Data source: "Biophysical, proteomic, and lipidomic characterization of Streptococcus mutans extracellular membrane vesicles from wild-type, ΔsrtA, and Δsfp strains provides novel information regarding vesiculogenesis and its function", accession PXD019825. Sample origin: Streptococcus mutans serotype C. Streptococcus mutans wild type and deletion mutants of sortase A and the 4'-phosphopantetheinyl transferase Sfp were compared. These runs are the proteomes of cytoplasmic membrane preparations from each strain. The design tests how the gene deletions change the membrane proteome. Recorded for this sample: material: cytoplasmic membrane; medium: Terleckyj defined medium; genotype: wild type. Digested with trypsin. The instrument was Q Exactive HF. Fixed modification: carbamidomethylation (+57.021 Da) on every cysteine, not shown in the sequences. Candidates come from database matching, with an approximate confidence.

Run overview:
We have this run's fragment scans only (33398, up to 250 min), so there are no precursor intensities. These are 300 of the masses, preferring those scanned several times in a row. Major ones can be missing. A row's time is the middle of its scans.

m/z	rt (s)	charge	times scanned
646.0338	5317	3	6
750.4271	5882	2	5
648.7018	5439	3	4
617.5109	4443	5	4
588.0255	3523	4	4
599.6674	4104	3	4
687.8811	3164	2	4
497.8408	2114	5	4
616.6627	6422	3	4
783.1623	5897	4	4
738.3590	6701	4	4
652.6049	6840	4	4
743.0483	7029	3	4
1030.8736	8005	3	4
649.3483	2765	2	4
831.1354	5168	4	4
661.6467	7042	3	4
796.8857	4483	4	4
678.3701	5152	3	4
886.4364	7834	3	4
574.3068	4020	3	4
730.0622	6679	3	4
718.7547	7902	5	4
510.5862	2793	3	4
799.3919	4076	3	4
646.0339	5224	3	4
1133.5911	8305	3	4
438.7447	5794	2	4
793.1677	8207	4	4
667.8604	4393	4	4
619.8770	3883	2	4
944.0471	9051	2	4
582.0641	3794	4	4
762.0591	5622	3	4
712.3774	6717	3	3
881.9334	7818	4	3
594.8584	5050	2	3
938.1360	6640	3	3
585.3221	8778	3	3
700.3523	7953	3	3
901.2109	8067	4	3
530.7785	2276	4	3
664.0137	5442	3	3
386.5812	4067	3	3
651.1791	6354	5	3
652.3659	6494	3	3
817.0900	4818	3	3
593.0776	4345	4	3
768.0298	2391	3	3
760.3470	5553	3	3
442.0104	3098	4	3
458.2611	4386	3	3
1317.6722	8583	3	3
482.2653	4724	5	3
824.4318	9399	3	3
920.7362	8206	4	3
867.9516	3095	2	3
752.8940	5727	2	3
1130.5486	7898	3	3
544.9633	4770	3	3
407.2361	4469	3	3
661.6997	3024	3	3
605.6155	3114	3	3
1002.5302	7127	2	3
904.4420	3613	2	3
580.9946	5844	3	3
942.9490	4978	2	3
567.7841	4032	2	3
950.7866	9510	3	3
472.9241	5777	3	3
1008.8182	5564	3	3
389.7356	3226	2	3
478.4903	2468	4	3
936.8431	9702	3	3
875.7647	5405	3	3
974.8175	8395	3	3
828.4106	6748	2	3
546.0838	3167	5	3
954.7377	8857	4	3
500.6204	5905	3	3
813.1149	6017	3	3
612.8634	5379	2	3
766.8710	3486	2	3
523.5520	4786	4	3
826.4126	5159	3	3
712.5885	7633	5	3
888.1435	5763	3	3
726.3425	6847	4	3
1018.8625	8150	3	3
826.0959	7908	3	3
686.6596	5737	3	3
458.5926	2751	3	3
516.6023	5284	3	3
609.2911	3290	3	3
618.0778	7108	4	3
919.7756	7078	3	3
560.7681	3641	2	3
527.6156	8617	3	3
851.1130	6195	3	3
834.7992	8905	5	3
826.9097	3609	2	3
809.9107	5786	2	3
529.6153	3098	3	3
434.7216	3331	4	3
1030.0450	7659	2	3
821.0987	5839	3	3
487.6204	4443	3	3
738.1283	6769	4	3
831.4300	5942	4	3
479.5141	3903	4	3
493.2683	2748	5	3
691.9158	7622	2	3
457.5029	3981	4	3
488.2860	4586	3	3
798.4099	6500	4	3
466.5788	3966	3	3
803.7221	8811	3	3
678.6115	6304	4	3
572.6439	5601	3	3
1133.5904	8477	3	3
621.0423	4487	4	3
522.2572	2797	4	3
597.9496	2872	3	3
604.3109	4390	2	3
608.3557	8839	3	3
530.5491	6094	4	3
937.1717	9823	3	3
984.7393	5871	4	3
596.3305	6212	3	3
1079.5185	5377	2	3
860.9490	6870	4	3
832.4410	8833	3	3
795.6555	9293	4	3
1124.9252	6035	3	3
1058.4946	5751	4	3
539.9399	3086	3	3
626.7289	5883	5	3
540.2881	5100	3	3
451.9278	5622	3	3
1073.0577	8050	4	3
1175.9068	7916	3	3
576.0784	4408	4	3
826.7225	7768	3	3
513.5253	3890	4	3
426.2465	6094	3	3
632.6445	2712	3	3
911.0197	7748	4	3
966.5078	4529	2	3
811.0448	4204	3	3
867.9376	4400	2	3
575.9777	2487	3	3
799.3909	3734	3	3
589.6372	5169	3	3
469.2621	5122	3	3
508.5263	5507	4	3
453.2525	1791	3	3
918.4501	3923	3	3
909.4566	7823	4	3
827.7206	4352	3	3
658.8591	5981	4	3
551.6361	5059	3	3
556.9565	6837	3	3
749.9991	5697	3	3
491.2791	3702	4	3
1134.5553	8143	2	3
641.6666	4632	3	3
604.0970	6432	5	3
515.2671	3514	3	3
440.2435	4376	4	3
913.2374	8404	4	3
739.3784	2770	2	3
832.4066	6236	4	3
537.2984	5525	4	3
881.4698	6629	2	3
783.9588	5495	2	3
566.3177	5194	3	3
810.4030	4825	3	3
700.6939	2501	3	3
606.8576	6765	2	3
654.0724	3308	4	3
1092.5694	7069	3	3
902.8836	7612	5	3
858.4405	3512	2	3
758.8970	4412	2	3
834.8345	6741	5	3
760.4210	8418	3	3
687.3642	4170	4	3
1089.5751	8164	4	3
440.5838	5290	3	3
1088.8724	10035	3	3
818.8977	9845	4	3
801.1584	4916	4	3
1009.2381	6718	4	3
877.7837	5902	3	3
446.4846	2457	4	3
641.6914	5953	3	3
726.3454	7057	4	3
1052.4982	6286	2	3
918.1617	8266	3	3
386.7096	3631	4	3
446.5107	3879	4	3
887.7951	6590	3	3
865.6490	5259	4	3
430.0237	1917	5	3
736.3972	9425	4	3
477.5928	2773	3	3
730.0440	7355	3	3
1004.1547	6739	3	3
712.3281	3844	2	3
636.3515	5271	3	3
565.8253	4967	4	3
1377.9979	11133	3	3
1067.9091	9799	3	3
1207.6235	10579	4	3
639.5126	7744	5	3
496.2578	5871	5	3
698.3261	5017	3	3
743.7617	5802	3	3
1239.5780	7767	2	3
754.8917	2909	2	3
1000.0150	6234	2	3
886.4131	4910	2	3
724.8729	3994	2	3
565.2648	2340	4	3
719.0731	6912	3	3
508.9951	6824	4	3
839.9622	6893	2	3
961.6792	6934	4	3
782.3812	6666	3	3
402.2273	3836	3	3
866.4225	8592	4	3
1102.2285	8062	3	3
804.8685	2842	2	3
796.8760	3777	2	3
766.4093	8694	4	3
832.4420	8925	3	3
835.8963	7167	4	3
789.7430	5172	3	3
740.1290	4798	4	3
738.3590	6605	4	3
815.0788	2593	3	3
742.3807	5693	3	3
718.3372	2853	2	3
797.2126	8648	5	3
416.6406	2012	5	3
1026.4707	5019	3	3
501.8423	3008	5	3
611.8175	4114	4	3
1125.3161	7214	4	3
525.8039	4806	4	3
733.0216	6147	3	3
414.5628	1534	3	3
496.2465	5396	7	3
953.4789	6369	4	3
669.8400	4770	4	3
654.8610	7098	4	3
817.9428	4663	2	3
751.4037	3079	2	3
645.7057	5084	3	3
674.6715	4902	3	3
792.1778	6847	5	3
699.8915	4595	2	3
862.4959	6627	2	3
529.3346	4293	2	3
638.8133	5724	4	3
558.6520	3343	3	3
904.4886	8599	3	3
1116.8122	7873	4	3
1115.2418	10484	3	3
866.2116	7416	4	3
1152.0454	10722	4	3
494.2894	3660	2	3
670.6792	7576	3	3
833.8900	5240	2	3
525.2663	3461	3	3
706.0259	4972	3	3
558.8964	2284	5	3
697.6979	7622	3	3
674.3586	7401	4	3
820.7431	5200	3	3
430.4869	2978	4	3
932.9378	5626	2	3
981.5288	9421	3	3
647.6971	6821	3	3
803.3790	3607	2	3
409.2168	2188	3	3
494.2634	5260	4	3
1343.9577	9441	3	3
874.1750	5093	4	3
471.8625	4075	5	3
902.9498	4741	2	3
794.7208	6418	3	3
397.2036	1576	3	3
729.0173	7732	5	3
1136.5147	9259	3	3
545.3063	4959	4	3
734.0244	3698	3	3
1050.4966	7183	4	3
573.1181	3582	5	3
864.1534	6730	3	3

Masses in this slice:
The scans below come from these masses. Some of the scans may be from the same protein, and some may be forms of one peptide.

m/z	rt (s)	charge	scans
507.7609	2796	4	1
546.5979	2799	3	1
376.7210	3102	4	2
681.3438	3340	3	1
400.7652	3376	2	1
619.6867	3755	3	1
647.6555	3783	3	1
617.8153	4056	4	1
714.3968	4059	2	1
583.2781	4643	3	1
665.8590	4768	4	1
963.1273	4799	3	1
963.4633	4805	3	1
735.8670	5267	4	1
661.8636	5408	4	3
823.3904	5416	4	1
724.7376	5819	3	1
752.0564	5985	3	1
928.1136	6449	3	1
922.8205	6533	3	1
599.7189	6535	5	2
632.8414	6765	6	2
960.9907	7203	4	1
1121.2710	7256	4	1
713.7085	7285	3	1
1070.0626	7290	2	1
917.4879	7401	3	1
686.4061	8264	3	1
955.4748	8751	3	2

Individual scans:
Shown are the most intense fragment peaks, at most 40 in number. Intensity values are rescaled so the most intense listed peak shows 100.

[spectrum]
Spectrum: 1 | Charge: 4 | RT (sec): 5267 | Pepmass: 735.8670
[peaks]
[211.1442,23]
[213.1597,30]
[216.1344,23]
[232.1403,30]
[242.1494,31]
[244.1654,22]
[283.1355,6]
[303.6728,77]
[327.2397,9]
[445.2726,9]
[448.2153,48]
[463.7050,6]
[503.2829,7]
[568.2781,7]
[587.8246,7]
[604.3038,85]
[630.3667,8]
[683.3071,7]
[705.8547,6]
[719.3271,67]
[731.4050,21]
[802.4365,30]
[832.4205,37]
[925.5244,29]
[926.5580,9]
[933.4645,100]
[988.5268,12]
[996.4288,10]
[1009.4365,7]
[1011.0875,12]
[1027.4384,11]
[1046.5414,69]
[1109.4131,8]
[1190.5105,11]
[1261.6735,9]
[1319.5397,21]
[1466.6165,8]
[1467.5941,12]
Matched peaks:
211.1442 int(LP)
213.1597 b2
216.1344 int(SK)
232.1403 y2
448.2153 y4
587.8246 y11²⁺
604.3038 y6
719.3271 y7
832.4205 y8
933.4645 y9
1046.5414 y10
1261.6735 y12
Proposed sequence: VLPIYGHDQDTYEFSKLTLDGVSEGR at M+1
Estimated confidence: strong, 90%
Close rivals: nothing close

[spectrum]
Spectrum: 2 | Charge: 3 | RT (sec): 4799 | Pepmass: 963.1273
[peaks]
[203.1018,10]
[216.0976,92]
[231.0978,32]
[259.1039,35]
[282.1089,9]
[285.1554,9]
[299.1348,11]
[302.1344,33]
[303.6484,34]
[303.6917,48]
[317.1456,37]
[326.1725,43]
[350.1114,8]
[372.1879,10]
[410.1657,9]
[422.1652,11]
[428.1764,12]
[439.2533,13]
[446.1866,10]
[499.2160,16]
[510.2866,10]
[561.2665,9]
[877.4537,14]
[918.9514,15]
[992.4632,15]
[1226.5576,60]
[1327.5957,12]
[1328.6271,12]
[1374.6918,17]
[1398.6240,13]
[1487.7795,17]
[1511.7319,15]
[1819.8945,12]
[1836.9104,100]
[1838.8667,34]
Matched peaks:
203.1018 int(TE-CO)
216.0976 b2
231.0978 int(TE)
259.1039 int(SNG)
285.1554 int(NGI)
299.1348 b3-H2O
302.1344 int(TEA)
317.1456 b3
326.1725 int(PVE)
350.1114 y3
372.1879 int(SNGI)
422.1652 int(YSNG)
428.1764 b4-H2O
439.2533 int(IPVE)
446.1866 b4
499.2160 b5-H2O
510.2866 int(PVELA)
918.9514 y16²⁺
992.4632 y8
1226.5576 y10
1327.5957 y11
1511.7319 y13
1819.8945 y16-NH3
1836.9104 y16
Proposed sequence: SQTEAYSNGIPVELATPHKSWQIGNC
Estimated confidence: strong, 90%
Close rivals: nothing close

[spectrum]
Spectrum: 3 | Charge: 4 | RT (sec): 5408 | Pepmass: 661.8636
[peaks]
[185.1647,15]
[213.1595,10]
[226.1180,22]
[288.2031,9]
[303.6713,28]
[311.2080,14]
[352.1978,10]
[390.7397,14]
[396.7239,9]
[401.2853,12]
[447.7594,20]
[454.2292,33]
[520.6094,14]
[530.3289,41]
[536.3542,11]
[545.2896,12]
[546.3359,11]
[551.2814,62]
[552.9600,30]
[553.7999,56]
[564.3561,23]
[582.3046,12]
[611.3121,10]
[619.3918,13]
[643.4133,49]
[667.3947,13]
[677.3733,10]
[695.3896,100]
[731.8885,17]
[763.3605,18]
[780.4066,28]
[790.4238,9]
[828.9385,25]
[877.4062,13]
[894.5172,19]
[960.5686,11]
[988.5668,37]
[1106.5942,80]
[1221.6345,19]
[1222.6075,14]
Matched peaks:
185.1647 a2
213.1595 b2
226.1180 int(PAG)
288.2031 y2
352.1978 int(LTH)
390.7397 y6²⁺
396.7239 b7²⁺
401.2853 y3
447.7594 y7²⁺
454.2292 int(PAGID)
520.6094 y14³⁺
530.3289 y4
536.3542 a5
545.2896 y9-NH3²⁺
546.3359 b5-H2O
551.2814 int(PPAGID)
552.9600 y15³⁺
553.7999 y9²⁺
564.3561 b5
611.3121 y10²⁺
643.4133 y5
667.3947 a6
677.3733 b6-H2O
695.3896 b6
731.8885 y13²⁺
780.4066 y14²⁺
828.9385 y15²⁺
894.5172 y7
960.5686 a9
988.5668 b9
1106.5942 y9
1221.6345 y10
Proposed sequence: LVLTHMPPVPPAGIDPDNHLEILR
Estimated confidence: very strong, 99%
Close rivals: nothing close

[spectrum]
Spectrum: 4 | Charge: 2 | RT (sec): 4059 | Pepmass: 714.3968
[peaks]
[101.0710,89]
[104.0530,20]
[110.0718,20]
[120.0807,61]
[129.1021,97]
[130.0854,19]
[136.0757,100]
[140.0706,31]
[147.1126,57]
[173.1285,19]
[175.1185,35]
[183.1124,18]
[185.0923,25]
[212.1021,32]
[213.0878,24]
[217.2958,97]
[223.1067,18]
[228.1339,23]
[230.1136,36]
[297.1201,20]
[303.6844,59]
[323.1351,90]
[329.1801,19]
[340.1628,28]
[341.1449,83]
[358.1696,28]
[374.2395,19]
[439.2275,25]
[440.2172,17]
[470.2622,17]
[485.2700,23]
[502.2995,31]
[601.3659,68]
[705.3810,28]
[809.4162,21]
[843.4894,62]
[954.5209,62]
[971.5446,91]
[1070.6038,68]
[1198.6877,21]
Matched peaks:
101.0710 a1
129.1021 y1-H2O
130.0854 y1-NH3
147.1126 y1
212.1021 b2-H2O
213.0878 b2-NH3
228.1339 int(QV)
230.1136 b2
329.1801 int(TQV)
340.1628 b3-H2O
341.1449 b3-NH3
358.1696 b3
374.2395 y3
439.2275 b4-H2O
440.2172 b4-NH3
470.2622 int(VQEL)
485.2700 y4-NH3
502.2995 y4
601.3659 y5
705.3810 precursor-H2O²⁺
809.4162 b7-H2O
843.4894 y7
954.5209 y8-NH3
971.5446 y8
1070.6038 y9
1198.6877 y10
Proposed sequence: QTQVQELVQNLK
Estimated confidence: very strong, 99%
Close rivals: nothing close

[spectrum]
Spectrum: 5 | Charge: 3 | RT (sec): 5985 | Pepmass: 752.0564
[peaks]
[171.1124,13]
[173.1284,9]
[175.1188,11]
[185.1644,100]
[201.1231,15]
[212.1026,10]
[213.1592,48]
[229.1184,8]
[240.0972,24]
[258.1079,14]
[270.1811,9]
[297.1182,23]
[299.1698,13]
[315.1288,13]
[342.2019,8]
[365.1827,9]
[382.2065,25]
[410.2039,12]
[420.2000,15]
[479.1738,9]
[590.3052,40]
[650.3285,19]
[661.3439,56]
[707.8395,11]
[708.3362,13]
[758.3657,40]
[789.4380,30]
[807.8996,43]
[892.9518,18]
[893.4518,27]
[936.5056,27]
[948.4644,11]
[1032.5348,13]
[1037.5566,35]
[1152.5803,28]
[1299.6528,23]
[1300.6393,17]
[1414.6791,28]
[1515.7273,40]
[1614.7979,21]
Matched peaks:
171.1124 int(GI)
173.1284 int(VT-CO)
175.1188 y1
185.1644 a2
201.1231 int(VT)
213.1592 b2
229.1184 int(VE)
240.0972 int(EQ-H2O)
258.1079 int(EQ)
270.1811 int(GIV)
297.1182 int(EQG-H2O)
299.1698 int(QGI)
315.1288 int(EQG)
342.2019 b3
420.2000 y3
479.1738 int(TDFD)
590.3052 y5
650.3285 y11²⁺
661.3439 y6
707.8395 y12²⁺
708.3362 y12²⁺ M+1
758.3657 y13²⁺
789.4380 y7
807.8996 y14²⁺
892.9518 y16²⁺
893.4518 y16²⁺ M+1
936.5056 y8
948.4644 y17-NH3²⁺
1037.5566 y9
1152.5803 y10
1299.6528 y11
1300.6393 b12-H2O
1414.6791 y12
1515.7273 y13
1614.7979 y14
Proposed sequence: LVEQGIVTDFDTFKAGIMNR
Estimated confidence: very strong, 99%
Close rivals: nothing close

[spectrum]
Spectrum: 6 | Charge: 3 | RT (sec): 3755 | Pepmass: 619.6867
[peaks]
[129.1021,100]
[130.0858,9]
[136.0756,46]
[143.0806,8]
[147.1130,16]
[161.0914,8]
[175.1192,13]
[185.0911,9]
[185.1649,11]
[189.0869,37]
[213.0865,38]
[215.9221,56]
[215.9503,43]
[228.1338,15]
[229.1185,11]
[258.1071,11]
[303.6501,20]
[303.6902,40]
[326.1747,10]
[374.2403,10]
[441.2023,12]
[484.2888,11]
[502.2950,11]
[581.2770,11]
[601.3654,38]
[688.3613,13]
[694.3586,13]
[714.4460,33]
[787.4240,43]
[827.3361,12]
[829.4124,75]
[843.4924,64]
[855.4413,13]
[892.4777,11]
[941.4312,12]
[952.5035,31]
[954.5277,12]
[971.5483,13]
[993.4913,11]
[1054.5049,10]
Against scan 4, the neutral mass is about 429.26 Da heavier. Shared peaks include scan 4's y1, y3, y4, y5, y7 and y8. Moved by the same mass: that scan's b3 to 787.4240 (b7 here).
Matched peaks:
129.1021 y1-H2O
130.0858 y1-NH3
147.1130 y1
161.0914 a2
189.0869 b2
374.2403 y3
484.2888 y4-H2O
502.2950 y4
601.3654 y5
714.4460 y6
787.4240 b7
843.4924 y7
954.5277 y8-NH3
971.5483 y8
Proposed sequence: STLKQTQVQELVQNLK
Estimated confidence: very strong, 99%
Close rivals: nothing close

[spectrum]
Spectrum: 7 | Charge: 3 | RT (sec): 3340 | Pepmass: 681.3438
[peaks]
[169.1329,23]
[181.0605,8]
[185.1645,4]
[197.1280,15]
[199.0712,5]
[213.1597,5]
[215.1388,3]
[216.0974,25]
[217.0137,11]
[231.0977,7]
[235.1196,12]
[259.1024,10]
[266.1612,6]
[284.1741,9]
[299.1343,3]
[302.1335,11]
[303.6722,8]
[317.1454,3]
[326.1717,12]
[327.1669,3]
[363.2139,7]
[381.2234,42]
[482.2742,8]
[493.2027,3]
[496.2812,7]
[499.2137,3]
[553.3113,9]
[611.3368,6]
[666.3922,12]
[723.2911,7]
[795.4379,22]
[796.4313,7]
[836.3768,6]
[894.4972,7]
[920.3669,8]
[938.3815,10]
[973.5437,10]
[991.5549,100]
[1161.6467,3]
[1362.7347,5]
Against scan 2, the neutral mass is about 845.35 Da lighter. Shared peaks include that scan's b2 and b3. Shifted by that mass, divided by the ion's charge: scan 2's y13 to 666.3922 (y6 here), y16 to 991.5549 (y9 here), y16²⁺ to 496.2812 (y9²⁺ here).
Matched peaks:
169.1329 int(PV-CO)
197.1280 int(PV)
199.0712 b2-NH3
216.0974 b2
231.0977 int(TE)
235.1196 int(PH)
259.1024 int(SNG)
266.1612 y2-H2O
284.1741 y2
299.1343 b3-H2O
302.1335 int(TEA)
317.1454 b3
326.1717 int(PVE)
363.2139 y3-H2O
381.2234 y3
482.2742 y4
496.2812 y9²⁺
499.2137 b5-H2O
553.3113 y5
611.3368 int(PVELAT)
666.3922 y6
795.4379 y7
894.4972 y8
920.3669 b9-H2O
938.3815 b9
973.5437 y9-H2O
991.5549 y9
1362.7347 y13
Proposed sequence: SQTEAYSNGIPVELATPHK
Estimated confidence: very strong, 99%
Close rivals: nothing close

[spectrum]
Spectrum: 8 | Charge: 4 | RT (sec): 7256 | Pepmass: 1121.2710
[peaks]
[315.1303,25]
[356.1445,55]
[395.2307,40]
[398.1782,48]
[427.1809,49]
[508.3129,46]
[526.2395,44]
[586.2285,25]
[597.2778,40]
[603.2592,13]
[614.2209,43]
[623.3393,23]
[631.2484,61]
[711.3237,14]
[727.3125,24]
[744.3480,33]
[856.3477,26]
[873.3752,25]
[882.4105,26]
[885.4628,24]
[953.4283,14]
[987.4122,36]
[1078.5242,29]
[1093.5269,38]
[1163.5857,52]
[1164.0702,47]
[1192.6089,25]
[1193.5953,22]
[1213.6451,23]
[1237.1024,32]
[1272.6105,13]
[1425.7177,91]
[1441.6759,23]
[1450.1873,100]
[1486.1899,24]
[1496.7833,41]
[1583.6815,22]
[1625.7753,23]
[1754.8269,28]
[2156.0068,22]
Matched peaks:
315.1303 b3
356.1445 int(PEE)
395.2307 y3
398.1782 int(NPW)
427.1809 int(APEE)
508.3129 y4
526.2395 int(PWNQ)
597.2778 int(PWNQA)
614.2209 b6-NH3
623.3393 y5
631.2484 b6
727.3125 b7-NH3
744.3480 b7
856.3477 b8-NH3
873.3752 b8
885.4628 y7
987.4122 b9
1078.5242 y19²⁺
1163.5857 y21²⁺
1213.6451 y10
1237.1024 y22²⁺
1272.6105 y23²⁺
1425.7177 y12
1441.6759 y26-NH3²⁺
1450.1873 y26²⁺
1496.7833 y13
1583.6815 b14
1625.7753 y14
1754.8269 y15
2156.0068 y19
Proposed sequence: ANECGVLENPWNQAPEEAFGITNSVEEAPDKAEYVDITFK
Estimated confidence: strong, 90%
Close rivals: nothing close

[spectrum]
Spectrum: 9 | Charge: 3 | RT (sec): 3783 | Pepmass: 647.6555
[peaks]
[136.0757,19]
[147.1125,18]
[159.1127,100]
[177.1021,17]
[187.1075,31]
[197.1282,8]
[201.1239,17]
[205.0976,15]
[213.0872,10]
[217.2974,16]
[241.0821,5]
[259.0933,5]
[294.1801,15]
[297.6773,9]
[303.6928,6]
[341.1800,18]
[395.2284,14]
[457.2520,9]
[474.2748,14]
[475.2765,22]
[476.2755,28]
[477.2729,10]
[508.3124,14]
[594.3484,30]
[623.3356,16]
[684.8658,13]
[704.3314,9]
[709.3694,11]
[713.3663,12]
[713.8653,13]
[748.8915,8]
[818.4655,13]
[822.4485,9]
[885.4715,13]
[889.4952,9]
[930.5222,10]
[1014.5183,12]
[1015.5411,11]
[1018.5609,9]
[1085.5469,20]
Compared with scan 8, the neutral mass is about 2541.11 Da lighter. Shared peaks include scan 8's y3, y4, y5 and y7.
Matched peaks:
136.0757 Imm-Y
147.1125 y1
159.1127 a2
187.1075 b2
213.0872 int(PD)
241.0821 int(EE-H2O)
259.0933 int(EE)
294.1801 y2
341.1800 int(PDK)
395.2284 y3
508.3124 y4
623.3356 y5
713.3663 y12²⁺
713.8653 y12²⁺ M+1
748.8915 y13²⁺
885.4715 y7
1014.5183 y8
1085.5469 y9
Proposed sequence: SVEEAPDKAEYVDITFK
Estimated confidence: very strong, 99%
Close rivals: nothing close

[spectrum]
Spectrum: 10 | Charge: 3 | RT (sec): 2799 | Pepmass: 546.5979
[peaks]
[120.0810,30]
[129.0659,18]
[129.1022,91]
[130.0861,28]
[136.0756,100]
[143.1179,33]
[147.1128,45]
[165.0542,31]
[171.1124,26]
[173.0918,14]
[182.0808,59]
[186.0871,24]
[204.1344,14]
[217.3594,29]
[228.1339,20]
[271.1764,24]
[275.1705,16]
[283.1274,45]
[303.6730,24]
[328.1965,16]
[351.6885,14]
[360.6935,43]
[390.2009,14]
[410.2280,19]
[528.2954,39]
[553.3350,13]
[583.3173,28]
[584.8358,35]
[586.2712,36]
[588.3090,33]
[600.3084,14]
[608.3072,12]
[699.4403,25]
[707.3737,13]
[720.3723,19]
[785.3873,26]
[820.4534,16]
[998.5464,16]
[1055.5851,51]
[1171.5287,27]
Matched peaks:
136.0756 Imm-Y
182.0808 y1
283.1274 y2
586.2712 b10²⁺
1171.5287 b10
Proposed sequence: KSPHSLYDENLATY
Estimated confidence: weak, 60%
Close rivals: nothing close

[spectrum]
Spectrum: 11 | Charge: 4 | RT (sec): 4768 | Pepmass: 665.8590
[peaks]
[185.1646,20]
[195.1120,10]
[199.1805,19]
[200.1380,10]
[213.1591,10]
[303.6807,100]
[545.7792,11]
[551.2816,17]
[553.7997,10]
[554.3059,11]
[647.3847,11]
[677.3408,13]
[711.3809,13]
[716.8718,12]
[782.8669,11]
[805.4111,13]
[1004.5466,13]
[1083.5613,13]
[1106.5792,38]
Compared with scan 3, the neutral mass is about 15.98 Da heavier. Recurring here: scan 3's b2, y9 and y9²⁺. Moved by the same mass: scan 3's b6 to 711.3809, b9 to 1004.5466.
Matched peaks:
185.1646 a2
213.1591 b2
551.2816 int(PPAGID)
553.7997 y9²⁺
554.3059 y9²⁺ M+1
647.3847 b6-CH4SO
711.3809 b6
1004.5466 b9
1106.5792 y9
Proposed sequence: LVLTHM(+15.99)PPVPPAGIDPDNHLEILR
Estimated confidence: weak, 60%
Close rivals: nothing close

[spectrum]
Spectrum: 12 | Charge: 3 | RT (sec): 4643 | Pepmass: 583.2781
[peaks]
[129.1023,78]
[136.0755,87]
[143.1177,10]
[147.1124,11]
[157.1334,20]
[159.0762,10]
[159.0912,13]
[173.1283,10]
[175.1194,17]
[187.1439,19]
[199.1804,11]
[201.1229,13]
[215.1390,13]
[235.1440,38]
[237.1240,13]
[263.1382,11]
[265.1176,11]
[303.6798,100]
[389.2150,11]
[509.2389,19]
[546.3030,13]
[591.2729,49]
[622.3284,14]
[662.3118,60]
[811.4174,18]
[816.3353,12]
Matched peaks:
129.1023 y1-H2O
136.0755 Imm-Y
147.1124 y1
159.0762 int(AS)
187.1439 int(TI-CO)
215.1390 int(TI)
235.1440 a2
237.1240 int(YT-CO)
263.1382 b2
265.1176 int(YT)
389.2150 y3
509.2389 b4-H2O
591.2729 y5
622.3284 b5-H2O
662.3118 y6
Proposed sequence: VYYTIMSDLASDNQK
Estimated confidence: strong, 90%
Close rivals: nothing close

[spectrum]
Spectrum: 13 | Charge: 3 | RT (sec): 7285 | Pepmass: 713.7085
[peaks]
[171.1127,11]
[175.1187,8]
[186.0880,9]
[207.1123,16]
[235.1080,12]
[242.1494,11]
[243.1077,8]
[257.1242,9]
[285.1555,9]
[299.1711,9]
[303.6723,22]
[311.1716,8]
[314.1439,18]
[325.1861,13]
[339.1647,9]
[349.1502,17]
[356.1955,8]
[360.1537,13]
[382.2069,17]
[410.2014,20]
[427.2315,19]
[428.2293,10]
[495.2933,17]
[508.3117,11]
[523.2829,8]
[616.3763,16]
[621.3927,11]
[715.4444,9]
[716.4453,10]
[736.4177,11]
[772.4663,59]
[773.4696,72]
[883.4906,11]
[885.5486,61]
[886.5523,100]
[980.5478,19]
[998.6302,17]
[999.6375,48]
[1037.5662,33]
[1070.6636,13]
Matched peaks:
207.1123 a2
235.1080 b2
349.1502 b3
508.3117 y4
621.3927 y5
736.4177 y6
883.4906 y7
980.5478 y8
1037.5662 y9
Proposed sequence: AYNVNGLEQIGPFDITFIK
Estimated confidence: strong, 90%
Close rivals: nothing close
Apparently also in the isolation window: LGANAILGVSIAVAR/2 at m/z 712.93, with b2 171.1127, y1 175.1187, b3 242.1494, b5 427.2315, y6 616.3763, y7 715.4444, y8 772.4663, y9 885.5486, y10 998.6302

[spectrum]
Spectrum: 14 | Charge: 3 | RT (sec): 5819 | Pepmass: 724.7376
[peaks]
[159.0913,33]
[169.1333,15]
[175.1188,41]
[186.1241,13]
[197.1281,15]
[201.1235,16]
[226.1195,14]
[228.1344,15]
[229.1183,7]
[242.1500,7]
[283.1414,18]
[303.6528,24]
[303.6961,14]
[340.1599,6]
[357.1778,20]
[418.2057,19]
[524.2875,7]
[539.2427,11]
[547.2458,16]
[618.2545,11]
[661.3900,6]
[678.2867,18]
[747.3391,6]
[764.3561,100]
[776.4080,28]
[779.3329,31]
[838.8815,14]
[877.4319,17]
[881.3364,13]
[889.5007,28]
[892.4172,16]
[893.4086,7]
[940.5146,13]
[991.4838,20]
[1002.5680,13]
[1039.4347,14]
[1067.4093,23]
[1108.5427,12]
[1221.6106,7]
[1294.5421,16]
Matched peaks:
242.1500 b2
357.1778 b3
661.3900 y6
776.4080 y7
889.5007 y8
940.5146 b8
Proposed sequence: IQDLLNKDVMLLDLQATTK
Estimated confidence: strong, 90%
Close rivals: nothing close

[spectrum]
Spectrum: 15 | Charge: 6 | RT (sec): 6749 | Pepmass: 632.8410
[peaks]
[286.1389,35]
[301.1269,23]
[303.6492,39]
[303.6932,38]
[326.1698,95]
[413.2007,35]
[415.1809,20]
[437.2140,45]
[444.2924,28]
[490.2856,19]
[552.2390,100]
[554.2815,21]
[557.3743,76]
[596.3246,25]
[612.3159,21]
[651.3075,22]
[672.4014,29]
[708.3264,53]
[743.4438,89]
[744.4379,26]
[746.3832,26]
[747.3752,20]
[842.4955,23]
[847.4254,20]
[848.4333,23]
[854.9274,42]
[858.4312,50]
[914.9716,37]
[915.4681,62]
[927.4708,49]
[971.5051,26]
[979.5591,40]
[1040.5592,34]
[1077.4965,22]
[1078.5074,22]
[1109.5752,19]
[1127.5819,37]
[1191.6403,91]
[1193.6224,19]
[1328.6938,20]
Matched peaks:
286.1389 int(DAV)
301.1269 int(HY)
326.1698 int(PLD)
413.2007 int(SPLD)
415.1809 int(DLDA)
444.2924 y4
490.2856 y9²⁺
554.2815 int(PLDLD)
557.3743 y5
596.3246 y11²⁺
672.4014 y6
743.4438 y7
746.3832 y13²⁺
842.4955 y8
858.4312 y15²⁺
914.9716 y16²⁺
915.4681 y16²⁺ M+1
927.4708 b8
971.5051 y17²⁺
979.5591 y9
1040.5592 b9
1109.5752 b10-H2O
1127.5819 b10
1191.6403 y11
1328.6938 y12
Proposed sequence: ALNELEKEISPLDLDAVIISHYHPDHVADLGVLR
Estimated confidence: strong, 90%
Close rivals: nothing close

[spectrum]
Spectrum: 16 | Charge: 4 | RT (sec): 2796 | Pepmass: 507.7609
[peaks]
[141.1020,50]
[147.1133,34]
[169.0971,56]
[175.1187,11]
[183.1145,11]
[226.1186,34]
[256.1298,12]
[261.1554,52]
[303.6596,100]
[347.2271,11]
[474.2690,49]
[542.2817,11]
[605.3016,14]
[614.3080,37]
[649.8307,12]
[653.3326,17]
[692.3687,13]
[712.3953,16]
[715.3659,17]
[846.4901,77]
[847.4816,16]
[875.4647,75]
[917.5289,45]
Matched peaks: nothing assigned
Proposed sequence: none found

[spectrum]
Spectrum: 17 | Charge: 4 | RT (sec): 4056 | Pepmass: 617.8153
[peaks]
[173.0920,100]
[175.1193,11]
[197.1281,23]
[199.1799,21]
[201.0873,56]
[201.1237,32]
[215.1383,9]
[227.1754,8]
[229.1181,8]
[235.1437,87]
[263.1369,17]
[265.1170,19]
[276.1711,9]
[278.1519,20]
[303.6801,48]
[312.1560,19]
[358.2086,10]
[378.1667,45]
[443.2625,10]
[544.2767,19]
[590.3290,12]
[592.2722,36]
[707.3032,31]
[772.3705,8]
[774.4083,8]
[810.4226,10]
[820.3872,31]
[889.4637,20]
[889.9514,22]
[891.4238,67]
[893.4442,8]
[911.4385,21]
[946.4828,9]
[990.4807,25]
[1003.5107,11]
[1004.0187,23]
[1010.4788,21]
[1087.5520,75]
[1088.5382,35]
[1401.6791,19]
Matched peaks:
173.0920 a2
197.1281 int(PV)
201.0873 b2
201.1237 int(DI-CO)
215.1383 int(IT)
229.1181 int(DI)
235.1437 int(YV-CO)
263.1369 int(YV)
276.1711 int(FK)
278.1519 y2
378.1667 int(YVD)
443.2625 int(KEGK)
544.2767 y10²⁺
592.2722 y5
707.3032 y6
820.3872 y7
889.4637 y16²⁺
891.4238 y8
990.4807 y9
1003.5107 y18²⁺
1004.0187 y18²⁺ M+1
1087.5520 y10
1401.6791 y13
Proposed sequence: AEYVDITFKEGKPVALDGQEMK
Estimated confidence: very strong, 99%
Close rivals: nothing close

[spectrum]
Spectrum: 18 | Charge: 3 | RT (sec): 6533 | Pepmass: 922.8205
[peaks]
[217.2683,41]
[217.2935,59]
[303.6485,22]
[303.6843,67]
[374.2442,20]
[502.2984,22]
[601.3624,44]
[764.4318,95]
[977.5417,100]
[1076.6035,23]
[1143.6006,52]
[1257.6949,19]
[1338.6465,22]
Matched peaks:
374.2442 y3
502.2984 y4
601.3624 y5
764.4318 y6
977.5417 y8
1076.6035 y9
1143.6006 b10
1338.6465 y11
Proposed sequence: VKFNLENQLGITADM(+15.99)VNVYVQNIK
Estimated confidence: strong, 90%
Close rivals: nothing close

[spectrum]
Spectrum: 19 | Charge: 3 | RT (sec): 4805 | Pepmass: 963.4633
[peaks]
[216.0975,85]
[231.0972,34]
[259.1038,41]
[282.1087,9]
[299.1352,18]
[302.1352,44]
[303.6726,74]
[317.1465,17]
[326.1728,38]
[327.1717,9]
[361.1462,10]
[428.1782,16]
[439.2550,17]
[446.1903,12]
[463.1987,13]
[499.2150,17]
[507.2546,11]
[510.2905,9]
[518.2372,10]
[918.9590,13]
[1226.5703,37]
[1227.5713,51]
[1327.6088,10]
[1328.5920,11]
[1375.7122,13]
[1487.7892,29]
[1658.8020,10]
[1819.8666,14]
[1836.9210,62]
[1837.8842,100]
Matched peaks:
216.0975 b2
259.1038 int(SNG)
299.1352 b3-H2O
302.1352 int(TEA)
317.1465 b3
326.1728 int(PVE)
428.1782 b4-H2O
439.2550 int(IPVE)
446.1903 b4
463.1987 y4
499.2150 b5-H2O
510.2905 int(PVELA)
918.9590 y16²⁺
1226.5703 y10
1227.5713 y10 M+1
1327.6088 y11
1819.8666 y16-NH3
1836.9210 y16
Proposed sequence: SQTEAYSNGIPVELATPHKSWQIGNC at M+1
Estimated confidence: moderate, 80%
Close rivals: SQTEAYSN(+0.98)GIPVELATPHKSWQIGNC, very weak, 10%
Either deamidation, or the instrument picked a heavier isotope.

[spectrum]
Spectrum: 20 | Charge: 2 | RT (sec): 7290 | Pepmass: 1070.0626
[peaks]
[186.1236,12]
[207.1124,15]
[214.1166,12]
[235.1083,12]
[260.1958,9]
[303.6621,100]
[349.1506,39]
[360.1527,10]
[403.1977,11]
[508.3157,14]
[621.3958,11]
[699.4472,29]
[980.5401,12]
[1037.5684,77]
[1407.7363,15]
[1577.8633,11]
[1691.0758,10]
Same neutral mass as scan 13, in a different charge state and at about the same time. Shared peaks include scan 13's b2, b3, y4, y5, y8 and y9.
Matched peaks:
186.1236 int(NV-CO)
207.1124 a2
214.1166 int(NV)
235.1083 b2
260.1958 y2
349.1506 b3
360.1527 int(PFD)
508.3157 y4
621.3958 y5
980.5401 y8
1037.5684 y9
1407.7363 y12
1577.8633 y14
Proposed sequence: AYNVNGLEQIGPFDITFIK
Estimated confidence: very strong, 99%
Close rivals: nothing close

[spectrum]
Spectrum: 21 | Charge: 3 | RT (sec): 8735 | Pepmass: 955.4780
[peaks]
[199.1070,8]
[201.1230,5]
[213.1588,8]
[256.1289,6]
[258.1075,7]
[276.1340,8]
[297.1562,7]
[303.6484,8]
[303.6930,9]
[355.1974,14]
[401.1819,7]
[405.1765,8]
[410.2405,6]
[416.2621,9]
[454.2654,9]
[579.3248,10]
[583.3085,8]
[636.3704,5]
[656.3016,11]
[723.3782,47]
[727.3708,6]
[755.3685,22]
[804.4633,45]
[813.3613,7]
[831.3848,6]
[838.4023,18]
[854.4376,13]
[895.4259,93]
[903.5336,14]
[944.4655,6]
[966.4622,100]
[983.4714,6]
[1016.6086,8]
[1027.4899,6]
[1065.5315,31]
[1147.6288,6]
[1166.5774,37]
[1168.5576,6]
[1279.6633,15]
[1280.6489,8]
Matched peaks: nothing assigned
Proposed sequence: not identified

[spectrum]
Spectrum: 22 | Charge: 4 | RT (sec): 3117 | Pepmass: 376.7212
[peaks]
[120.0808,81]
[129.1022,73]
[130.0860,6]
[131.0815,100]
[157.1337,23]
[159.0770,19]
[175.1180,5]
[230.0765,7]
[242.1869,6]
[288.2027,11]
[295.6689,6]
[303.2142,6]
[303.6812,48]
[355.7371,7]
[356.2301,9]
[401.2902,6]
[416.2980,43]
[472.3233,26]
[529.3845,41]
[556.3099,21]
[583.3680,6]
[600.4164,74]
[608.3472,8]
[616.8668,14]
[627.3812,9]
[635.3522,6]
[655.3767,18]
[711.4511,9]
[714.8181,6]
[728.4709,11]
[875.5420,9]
Matched peaks:
120.0808 Imm-F
129.1022 y1-H2O
130.0860 y1-NH3
131.0815 a2
159.0770 b2
230.0765 int(DN)
242.1869 int(LK)
303.2142 y2
356.2301 y6-NH3²⁺
416.2980 y3
529.3845 y4
600.4164 y5
608.3472 y10-NH3²⁺
616.8668 y10²⁺
711.4511 y6-NH3
728.4709 y6
875.5420 y7
Proposed sequence: SALKDNFQALLRK
Estimated confidence: very strong, 99%
Close rivals: nothing close

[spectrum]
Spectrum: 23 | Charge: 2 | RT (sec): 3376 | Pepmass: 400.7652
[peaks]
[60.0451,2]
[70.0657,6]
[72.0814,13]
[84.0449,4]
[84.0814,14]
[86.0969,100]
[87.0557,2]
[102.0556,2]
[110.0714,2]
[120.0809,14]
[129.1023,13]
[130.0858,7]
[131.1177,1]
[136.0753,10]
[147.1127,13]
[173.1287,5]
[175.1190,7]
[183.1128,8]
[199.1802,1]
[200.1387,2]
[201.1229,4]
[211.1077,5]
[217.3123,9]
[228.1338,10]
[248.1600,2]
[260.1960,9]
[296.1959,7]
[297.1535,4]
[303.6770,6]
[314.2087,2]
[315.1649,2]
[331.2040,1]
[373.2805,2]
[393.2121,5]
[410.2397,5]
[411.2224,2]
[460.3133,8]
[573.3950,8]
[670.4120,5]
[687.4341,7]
Matched peaks:
60.0451 Imm-S
84.0814 Imm-K-NH3
86.0969 Imm-L/I
87.0557 Imm-N
129.1023 y1-H2O
130.0858 y1-NH3
147.1127 y1
173.1287 int(LS-CO)
183.1128 int(LS-H2O)
200.1387 a2
201.1229 int(LS)
211.1077 b2-NH3
228.1338 b2
260.1960 y2
296.1959 int(LSL-H2O)
297.1535 int(NLS-H2O)
314.2087 int(LSL)
315.1649 int(NLS)
373.2805 y3
410.2397 b4-H2O
411.2224 b4-NH3
460.3133 y4
573.3950 y5
670.4120 y6-NH3
687.4341 y6
Proposed sequence: LNLSLIK
Estimated confidence: weak, 50%
Close rivals: INISIIK, weak, 50%
The sequence fits with Ile and with Leu.

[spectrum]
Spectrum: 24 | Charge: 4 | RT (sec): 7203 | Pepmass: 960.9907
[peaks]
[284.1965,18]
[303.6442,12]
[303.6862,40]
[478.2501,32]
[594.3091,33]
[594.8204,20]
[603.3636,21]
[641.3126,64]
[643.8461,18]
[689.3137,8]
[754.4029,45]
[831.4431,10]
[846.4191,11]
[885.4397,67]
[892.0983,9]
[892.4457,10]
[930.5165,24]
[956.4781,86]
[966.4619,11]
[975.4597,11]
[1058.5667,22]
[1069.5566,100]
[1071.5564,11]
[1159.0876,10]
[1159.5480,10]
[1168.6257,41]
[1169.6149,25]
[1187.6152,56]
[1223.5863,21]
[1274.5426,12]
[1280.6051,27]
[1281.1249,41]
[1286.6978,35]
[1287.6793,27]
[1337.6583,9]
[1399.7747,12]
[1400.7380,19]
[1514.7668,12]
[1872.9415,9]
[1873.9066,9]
Matched peaks:
284.1965 b3
478.2501 y4
594.3091 b10²⁺
603.3636 b5
641.3126 y5
643.8461 b11²⁺
754.4029 y6
831.4431 b7
885.4397 y7
930.5165 b8
956.4781 y8
1058.5667 b9
1069.5566 y9
1159.0876 b20²⁺
1168.6257 y10
1169.6149 b10-H2O
1187.6152 b10
1223.5863 b21²⁺
1280.6051 b22²⁺
1286.6978 b11
1399.7747 b12
1872.9415 b16
Proposed sequence: VLAYRPMVQEVLDENDTKTNENLVLAMIYTETK
Estimated confidence: very strong, 99%
Close rivals: nothing close

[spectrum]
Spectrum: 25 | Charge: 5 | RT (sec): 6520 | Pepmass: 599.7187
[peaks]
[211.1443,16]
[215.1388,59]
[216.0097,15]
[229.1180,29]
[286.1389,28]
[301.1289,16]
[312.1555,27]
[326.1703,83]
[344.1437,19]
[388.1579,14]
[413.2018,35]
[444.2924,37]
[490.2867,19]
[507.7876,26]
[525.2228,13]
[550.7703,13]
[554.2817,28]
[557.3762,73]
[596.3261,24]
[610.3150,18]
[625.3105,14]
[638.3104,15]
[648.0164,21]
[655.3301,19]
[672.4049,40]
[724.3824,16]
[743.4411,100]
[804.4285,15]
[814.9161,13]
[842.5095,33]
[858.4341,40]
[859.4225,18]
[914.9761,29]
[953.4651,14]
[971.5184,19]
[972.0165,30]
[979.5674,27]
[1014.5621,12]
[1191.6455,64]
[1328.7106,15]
Relative to scan 15, this peptide measures about 797.45 Da lighter. Recurring here: scan 15's y9, y9²⁺, y11, y11²⁺, y12, y15²⁺, y16²⁺ and y17²⁺.
Matched peaks:
211.1443 int(PL)
215.1388 a2
229.1180 int(LD)
286.1389 int(DAV)
301.1289 int(HY)
312.1555 b3-H2O
326.1703 int(PLD)
344.1437 int(DLD)
413.2018 int(SPLD)
444.2924 y4
490.2867 y9²⁺
525.2228 int(SHYH)
554.2817 int(PLDLD)
557.3762 y5
596.3261 y11²⁺
610.3150 y16³⁺
648.0164 y17³⁺
655.3301 b6
672.4049 y6
743.4411 y7
814.9161 y14²⁺
842.5095 y8
858.4341 y15²⁺
914.9761 y16²⁺
971.5184 y17²⁺
972.0165 y17²⁺ M+1
979.5674 y9
1191.6455 y11
1328.7106 y12
Proposed sequence: EISPLDLDAVIISHYHPDHVADLGVLR
Estimated confidence: very strong, 99%
Close rivals: nothing close

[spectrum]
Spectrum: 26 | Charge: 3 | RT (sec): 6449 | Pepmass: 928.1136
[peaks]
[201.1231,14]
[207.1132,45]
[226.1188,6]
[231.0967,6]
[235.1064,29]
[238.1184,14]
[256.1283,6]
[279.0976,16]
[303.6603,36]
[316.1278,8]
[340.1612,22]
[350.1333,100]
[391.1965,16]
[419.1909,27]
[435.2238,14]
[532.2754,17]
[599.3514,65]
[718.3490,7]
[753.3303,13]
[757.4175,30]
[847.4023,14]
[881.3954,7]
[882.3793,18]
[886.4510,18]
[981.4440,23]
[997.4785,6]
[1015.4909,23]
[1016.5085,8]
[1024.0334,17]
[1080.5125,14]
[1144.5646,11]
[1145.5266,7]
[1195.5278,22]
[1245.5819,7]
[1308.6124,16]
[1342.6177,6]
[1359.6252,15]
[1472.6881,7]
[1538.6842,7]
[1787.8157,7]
Matched peaks: nothing assigned
Proposed sequence: no peptide assigned

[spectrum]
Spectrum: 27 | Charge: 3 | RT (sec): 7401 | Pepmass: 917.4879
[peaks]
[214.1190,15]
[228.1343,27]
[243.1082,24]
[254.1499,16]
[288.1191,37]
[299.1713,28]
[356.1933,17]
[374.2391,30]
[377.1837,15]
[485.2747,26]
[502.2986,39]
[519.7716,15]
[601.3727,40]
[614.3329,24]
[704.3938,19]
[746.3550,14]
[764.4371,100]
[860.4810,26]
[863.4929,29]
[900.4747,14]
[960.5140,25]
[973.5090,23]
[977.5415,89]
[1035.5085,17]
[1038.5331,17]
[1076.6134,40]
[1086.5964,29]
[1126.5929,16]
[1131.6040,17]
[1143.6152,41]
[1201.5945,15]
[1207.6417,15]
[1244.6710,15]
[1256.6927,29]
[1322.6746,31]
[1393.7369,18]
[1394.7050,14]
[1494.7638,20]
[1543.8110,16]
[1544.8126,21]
Compared with scan 18, this peptide measures about 16.00 Da lighter. Recurring here: that scan's b10, y3, y4, y5, y6, y8 and y9. Shifted by that mass: that scan's y11 to 1322.6746.
Matched peaks:
214.1190 int(VN)
228.1343 int(NL)
243.1082 int(NQ)
288.1191 int(TAD)
299.1713 int(QLG)
356.1933 int(NQL)
374.2391 y3
377.1837 int(NVY)
485.2747 y4-NH3
502.2986 y4
601.3727 y5
764.4371 y6
863.4929 y7
960.5140 y8-NH3
973.5090 b8
977.5415 y8
1076.6134 y9
1086.5964 b9
1126.5929 b10-NH3
1131.6040 y20²⁺
1143.6152 b10
1207.6417 y10
1256.6927 b11
1322.6746 y11
1494.7638 y13
1543.8110 b14
1544.8126 b14 M+1
Proposed sequence: VKFNLENQLGITADMVNVYVQNIK
Estimated confidence: very strong, 99%
Close rivals: nothing close

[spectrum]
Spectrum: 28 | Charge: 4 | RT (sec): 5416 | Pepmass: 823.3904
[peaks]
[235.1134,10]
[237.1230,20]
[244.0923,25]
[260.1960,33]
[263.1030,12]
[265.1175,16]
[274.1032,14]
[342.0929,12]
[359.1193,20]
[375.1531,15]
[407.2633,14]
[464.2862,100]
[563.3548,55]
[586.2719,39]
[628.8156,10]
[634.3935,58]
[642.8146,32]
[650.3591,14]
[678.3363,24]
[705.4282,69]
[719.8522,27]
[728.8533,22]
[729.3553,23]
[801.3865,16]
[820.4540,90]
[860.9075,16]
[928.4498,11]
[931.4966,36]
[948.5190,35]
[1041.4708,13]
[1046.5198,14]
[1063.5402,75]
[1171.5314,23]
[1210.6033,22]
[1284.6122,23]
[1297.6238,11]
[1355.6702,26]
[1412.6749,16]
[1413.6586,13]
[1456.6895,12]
Matched peaks:
237.1230 int(TY-CO)
244.0923 int(EN)
260.1960 y2
263.1030 int(FD)
265.1175 int(TY)
274.1032 int(SAD)
359.1193 int(DEN)
375.1531 int(TSAD)
407.2633 y3
464.2862 y4
563.3548 y5
586.2719 b10²⁺
634.3935 y6
642.8146 b11²⁺
650.3591 b6
678.3363 b12²⁺
705.4282 y7
719.8522 b13-H2O²⁺
728.8533 b13²⁺
729.3553 b13²⁺ M+1
801.3865 b14-H2O²⁺
820.4540 y8
860.9075 b15²⁺
928.4498 b8
931.4966 y9-NH3
948.5190 y9
1046.5198 y10-NH3
1063.5402 y10
1171.5314 b10
1210.6033 y11
1284.6122 b11
1297.6238 y12
1355.6702 b12
1412.6749 y13
1456.6895 b13
Proposed sequence: KSPHSLYDENLATYTSADSFDQDAAVGFIK
Estimated confidence: very strong, 99%
Close rivals: nothing close

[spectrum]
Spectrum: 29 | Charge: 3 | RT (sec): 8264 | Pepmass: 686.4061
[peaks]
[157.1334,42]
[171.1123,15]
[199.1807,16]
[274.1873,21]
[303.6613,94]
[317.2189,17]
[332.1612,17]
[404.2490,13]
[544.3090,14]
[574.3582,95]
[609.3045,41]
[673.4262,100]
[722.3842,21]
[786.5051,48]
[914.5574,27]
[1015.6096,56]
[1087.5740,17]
Matched peaks:
157.1334 a2
171.1123 int(AV)
317.2189 y3
332.1612 int(PSF)
404.2490 y4
544.3090 int(PSFIV)
574.3582 y6
673.4262 y7
786.5051 y8
914.5574 y10
1015.6096 y11
Proposed sequence: AIPSFIVGSAVTGALVGLSGIK
Estimated confidence: strong, 90%
Close rivals: nothing close

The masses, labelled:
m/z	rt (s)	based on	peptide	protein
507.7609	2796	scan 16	no label	-
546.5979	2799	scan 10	KSPHSLYDENLATY (uncertain)	argG, if the peptide is right
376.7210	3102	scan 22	SALKDNFQALLRK	Asp23/Gls24 family envelope stress response protein (A0AAX1K0X0)
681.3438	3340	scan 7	SQTEAYSNGIPVELATPHK	MBL fold metallo-hydrolase (A0AAX1K0V8)
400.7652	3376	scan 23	LNLSLIK (I or L uncertain)	Lysozyme family protein (A0AAX1K456)
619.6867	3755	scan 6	STLKQTQVQELVQNLK	Integral membrane protein (Q8DW39)
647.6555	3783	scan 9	SVEEAPDKAEYVDITFK	argG
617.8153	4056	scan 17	AEYVDITFKEGKPVALDGQEMK	argG
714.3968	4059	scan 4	QTQVQELVQNLK	Integral membrane protein (Q8DW39)
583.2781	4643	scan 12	VYYTIMSDLASDNQK	rbfA
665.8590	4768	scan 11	LVLTHM(+15.99)PPVPPAGIDPDNHLEILR (uncertain)	MBL fold metallo-hydrolase (A0AAX1K0V8), if the peptide is right
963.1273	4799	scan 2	SQTEAYSNGIPVELATPHKSWQIGNC	MBL fold metallo-hydrolase (A0AAX1K0V8)
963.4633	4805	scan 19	SQTEAYSNGIPVELATPHKSWQIGNC at M+1 (uncertain)	MBL fold metallo-hydrolase (A0AAX1K0V8)
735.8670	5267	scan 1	VLPIYGHDQDTYEFSKLTLDGVSEGR at M+1	MBL fold metallo-hydrolase (A0AAX1K0V8)
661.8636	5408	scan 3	LVLTHMPPVPPAGIDPDNHLEILR	MBL fold metallo-hydrolase (A0AAX1K0V8)
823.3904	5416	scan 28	KSPHSLYDENLATYTSADSFDQDAAVGFIK	argG
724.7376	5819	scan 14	IQDLLNKDVMLLDLQATTK	fxpC
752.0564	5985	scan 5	LVEQGIVTDFDTFKAGIMNR	fxpC
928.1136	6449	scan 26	no label	-
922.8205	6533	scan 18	VKFNLENQLGITADM(+15.99)VNVYVQNIK	Asp23/Gls24 family envelope stress response protein (A0AAX1K0X0)
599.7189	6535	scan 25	EISPLDLDAVIISHYHPDHVADLGVLR	MBL fold metallo-hydrolase (A0AAX1K0V8)
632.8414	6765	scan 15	ALNELEKEISPLDLDAVIISHYHPDHVADLGVLR	MBL fold metallo-hydrolase (A0AAX1K0V8)
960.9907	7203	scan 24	VLAYRPMVQEVLDENDTKTNENLVLAMIYTETK	Lysozyme family protein (A0AAX1K456)
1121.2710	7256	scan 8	ANECGVLENPWNQAPEEAFGITNSVEEAPDKAEYVDITFK	argG
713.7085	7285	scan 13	AYNVNGLEQIGPFDITFIK	MBL fold metallo-hydrolase (A0AAX1K0V8)
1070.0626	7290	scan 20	AYNVNGLEQIGPFDITFIK	MBL fold metallo-hydrolase (A0AAX1K0V8)
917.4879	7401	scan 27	VKFNLENQLGITADMVNVYVQNIK	Asp23/Gls24 family envelope stress response protein (A0AAX1K0X0)
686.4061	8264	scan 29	AIPSFIVGSAVTGALVGLSGIK	fxpC
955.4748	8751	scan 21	no label	-

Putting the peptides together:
- Scans 1, 2, 3, 7, 13, 15, 19, 20 and 25: 7 peptides of MBL fold metallo-hydrolase (IGS65_006335, A0AAX1K0V8). These scans cover residues 40-73, 88-132 and 209-258 of its 258 residues. Scan 11 may belong here too.
- Scans 4 and 6: 2 peptides of Integral membrane protein (SMU_237c, Q8DW39). These scans cover residues 122-137 of its 407 residues.
- Scans 5, 14 and 29: 3 peptides of IIABC fructose/xylitol-PTS (fxpC, Q8KWT9). These scans cover residues 3-21, 32-51 and 592-613 of its 655 residues.
- Scans 8, 9, 17 and 28: 4 peptides of Argininosuccinate synthase (argG, Q8CWZ0). These scans cover residues 182-234 and 352-381 of its 396 residues. Scan 10 may belong here too.
- Scans 18, 22 and 27: 2 peptides of Asp23/Gls24 family envelope stress response protein (IGS65_006670, A0AAX1K0X0). These scans cover residues 40-52 and 93-116 of its 121 residues.
- Scans 23 and 24: 2 peptides of Lysozyme family protein (IGS65_002845, A0AAX1K456). These scans cover residues 31-63 and 190-196 of its 204 residues.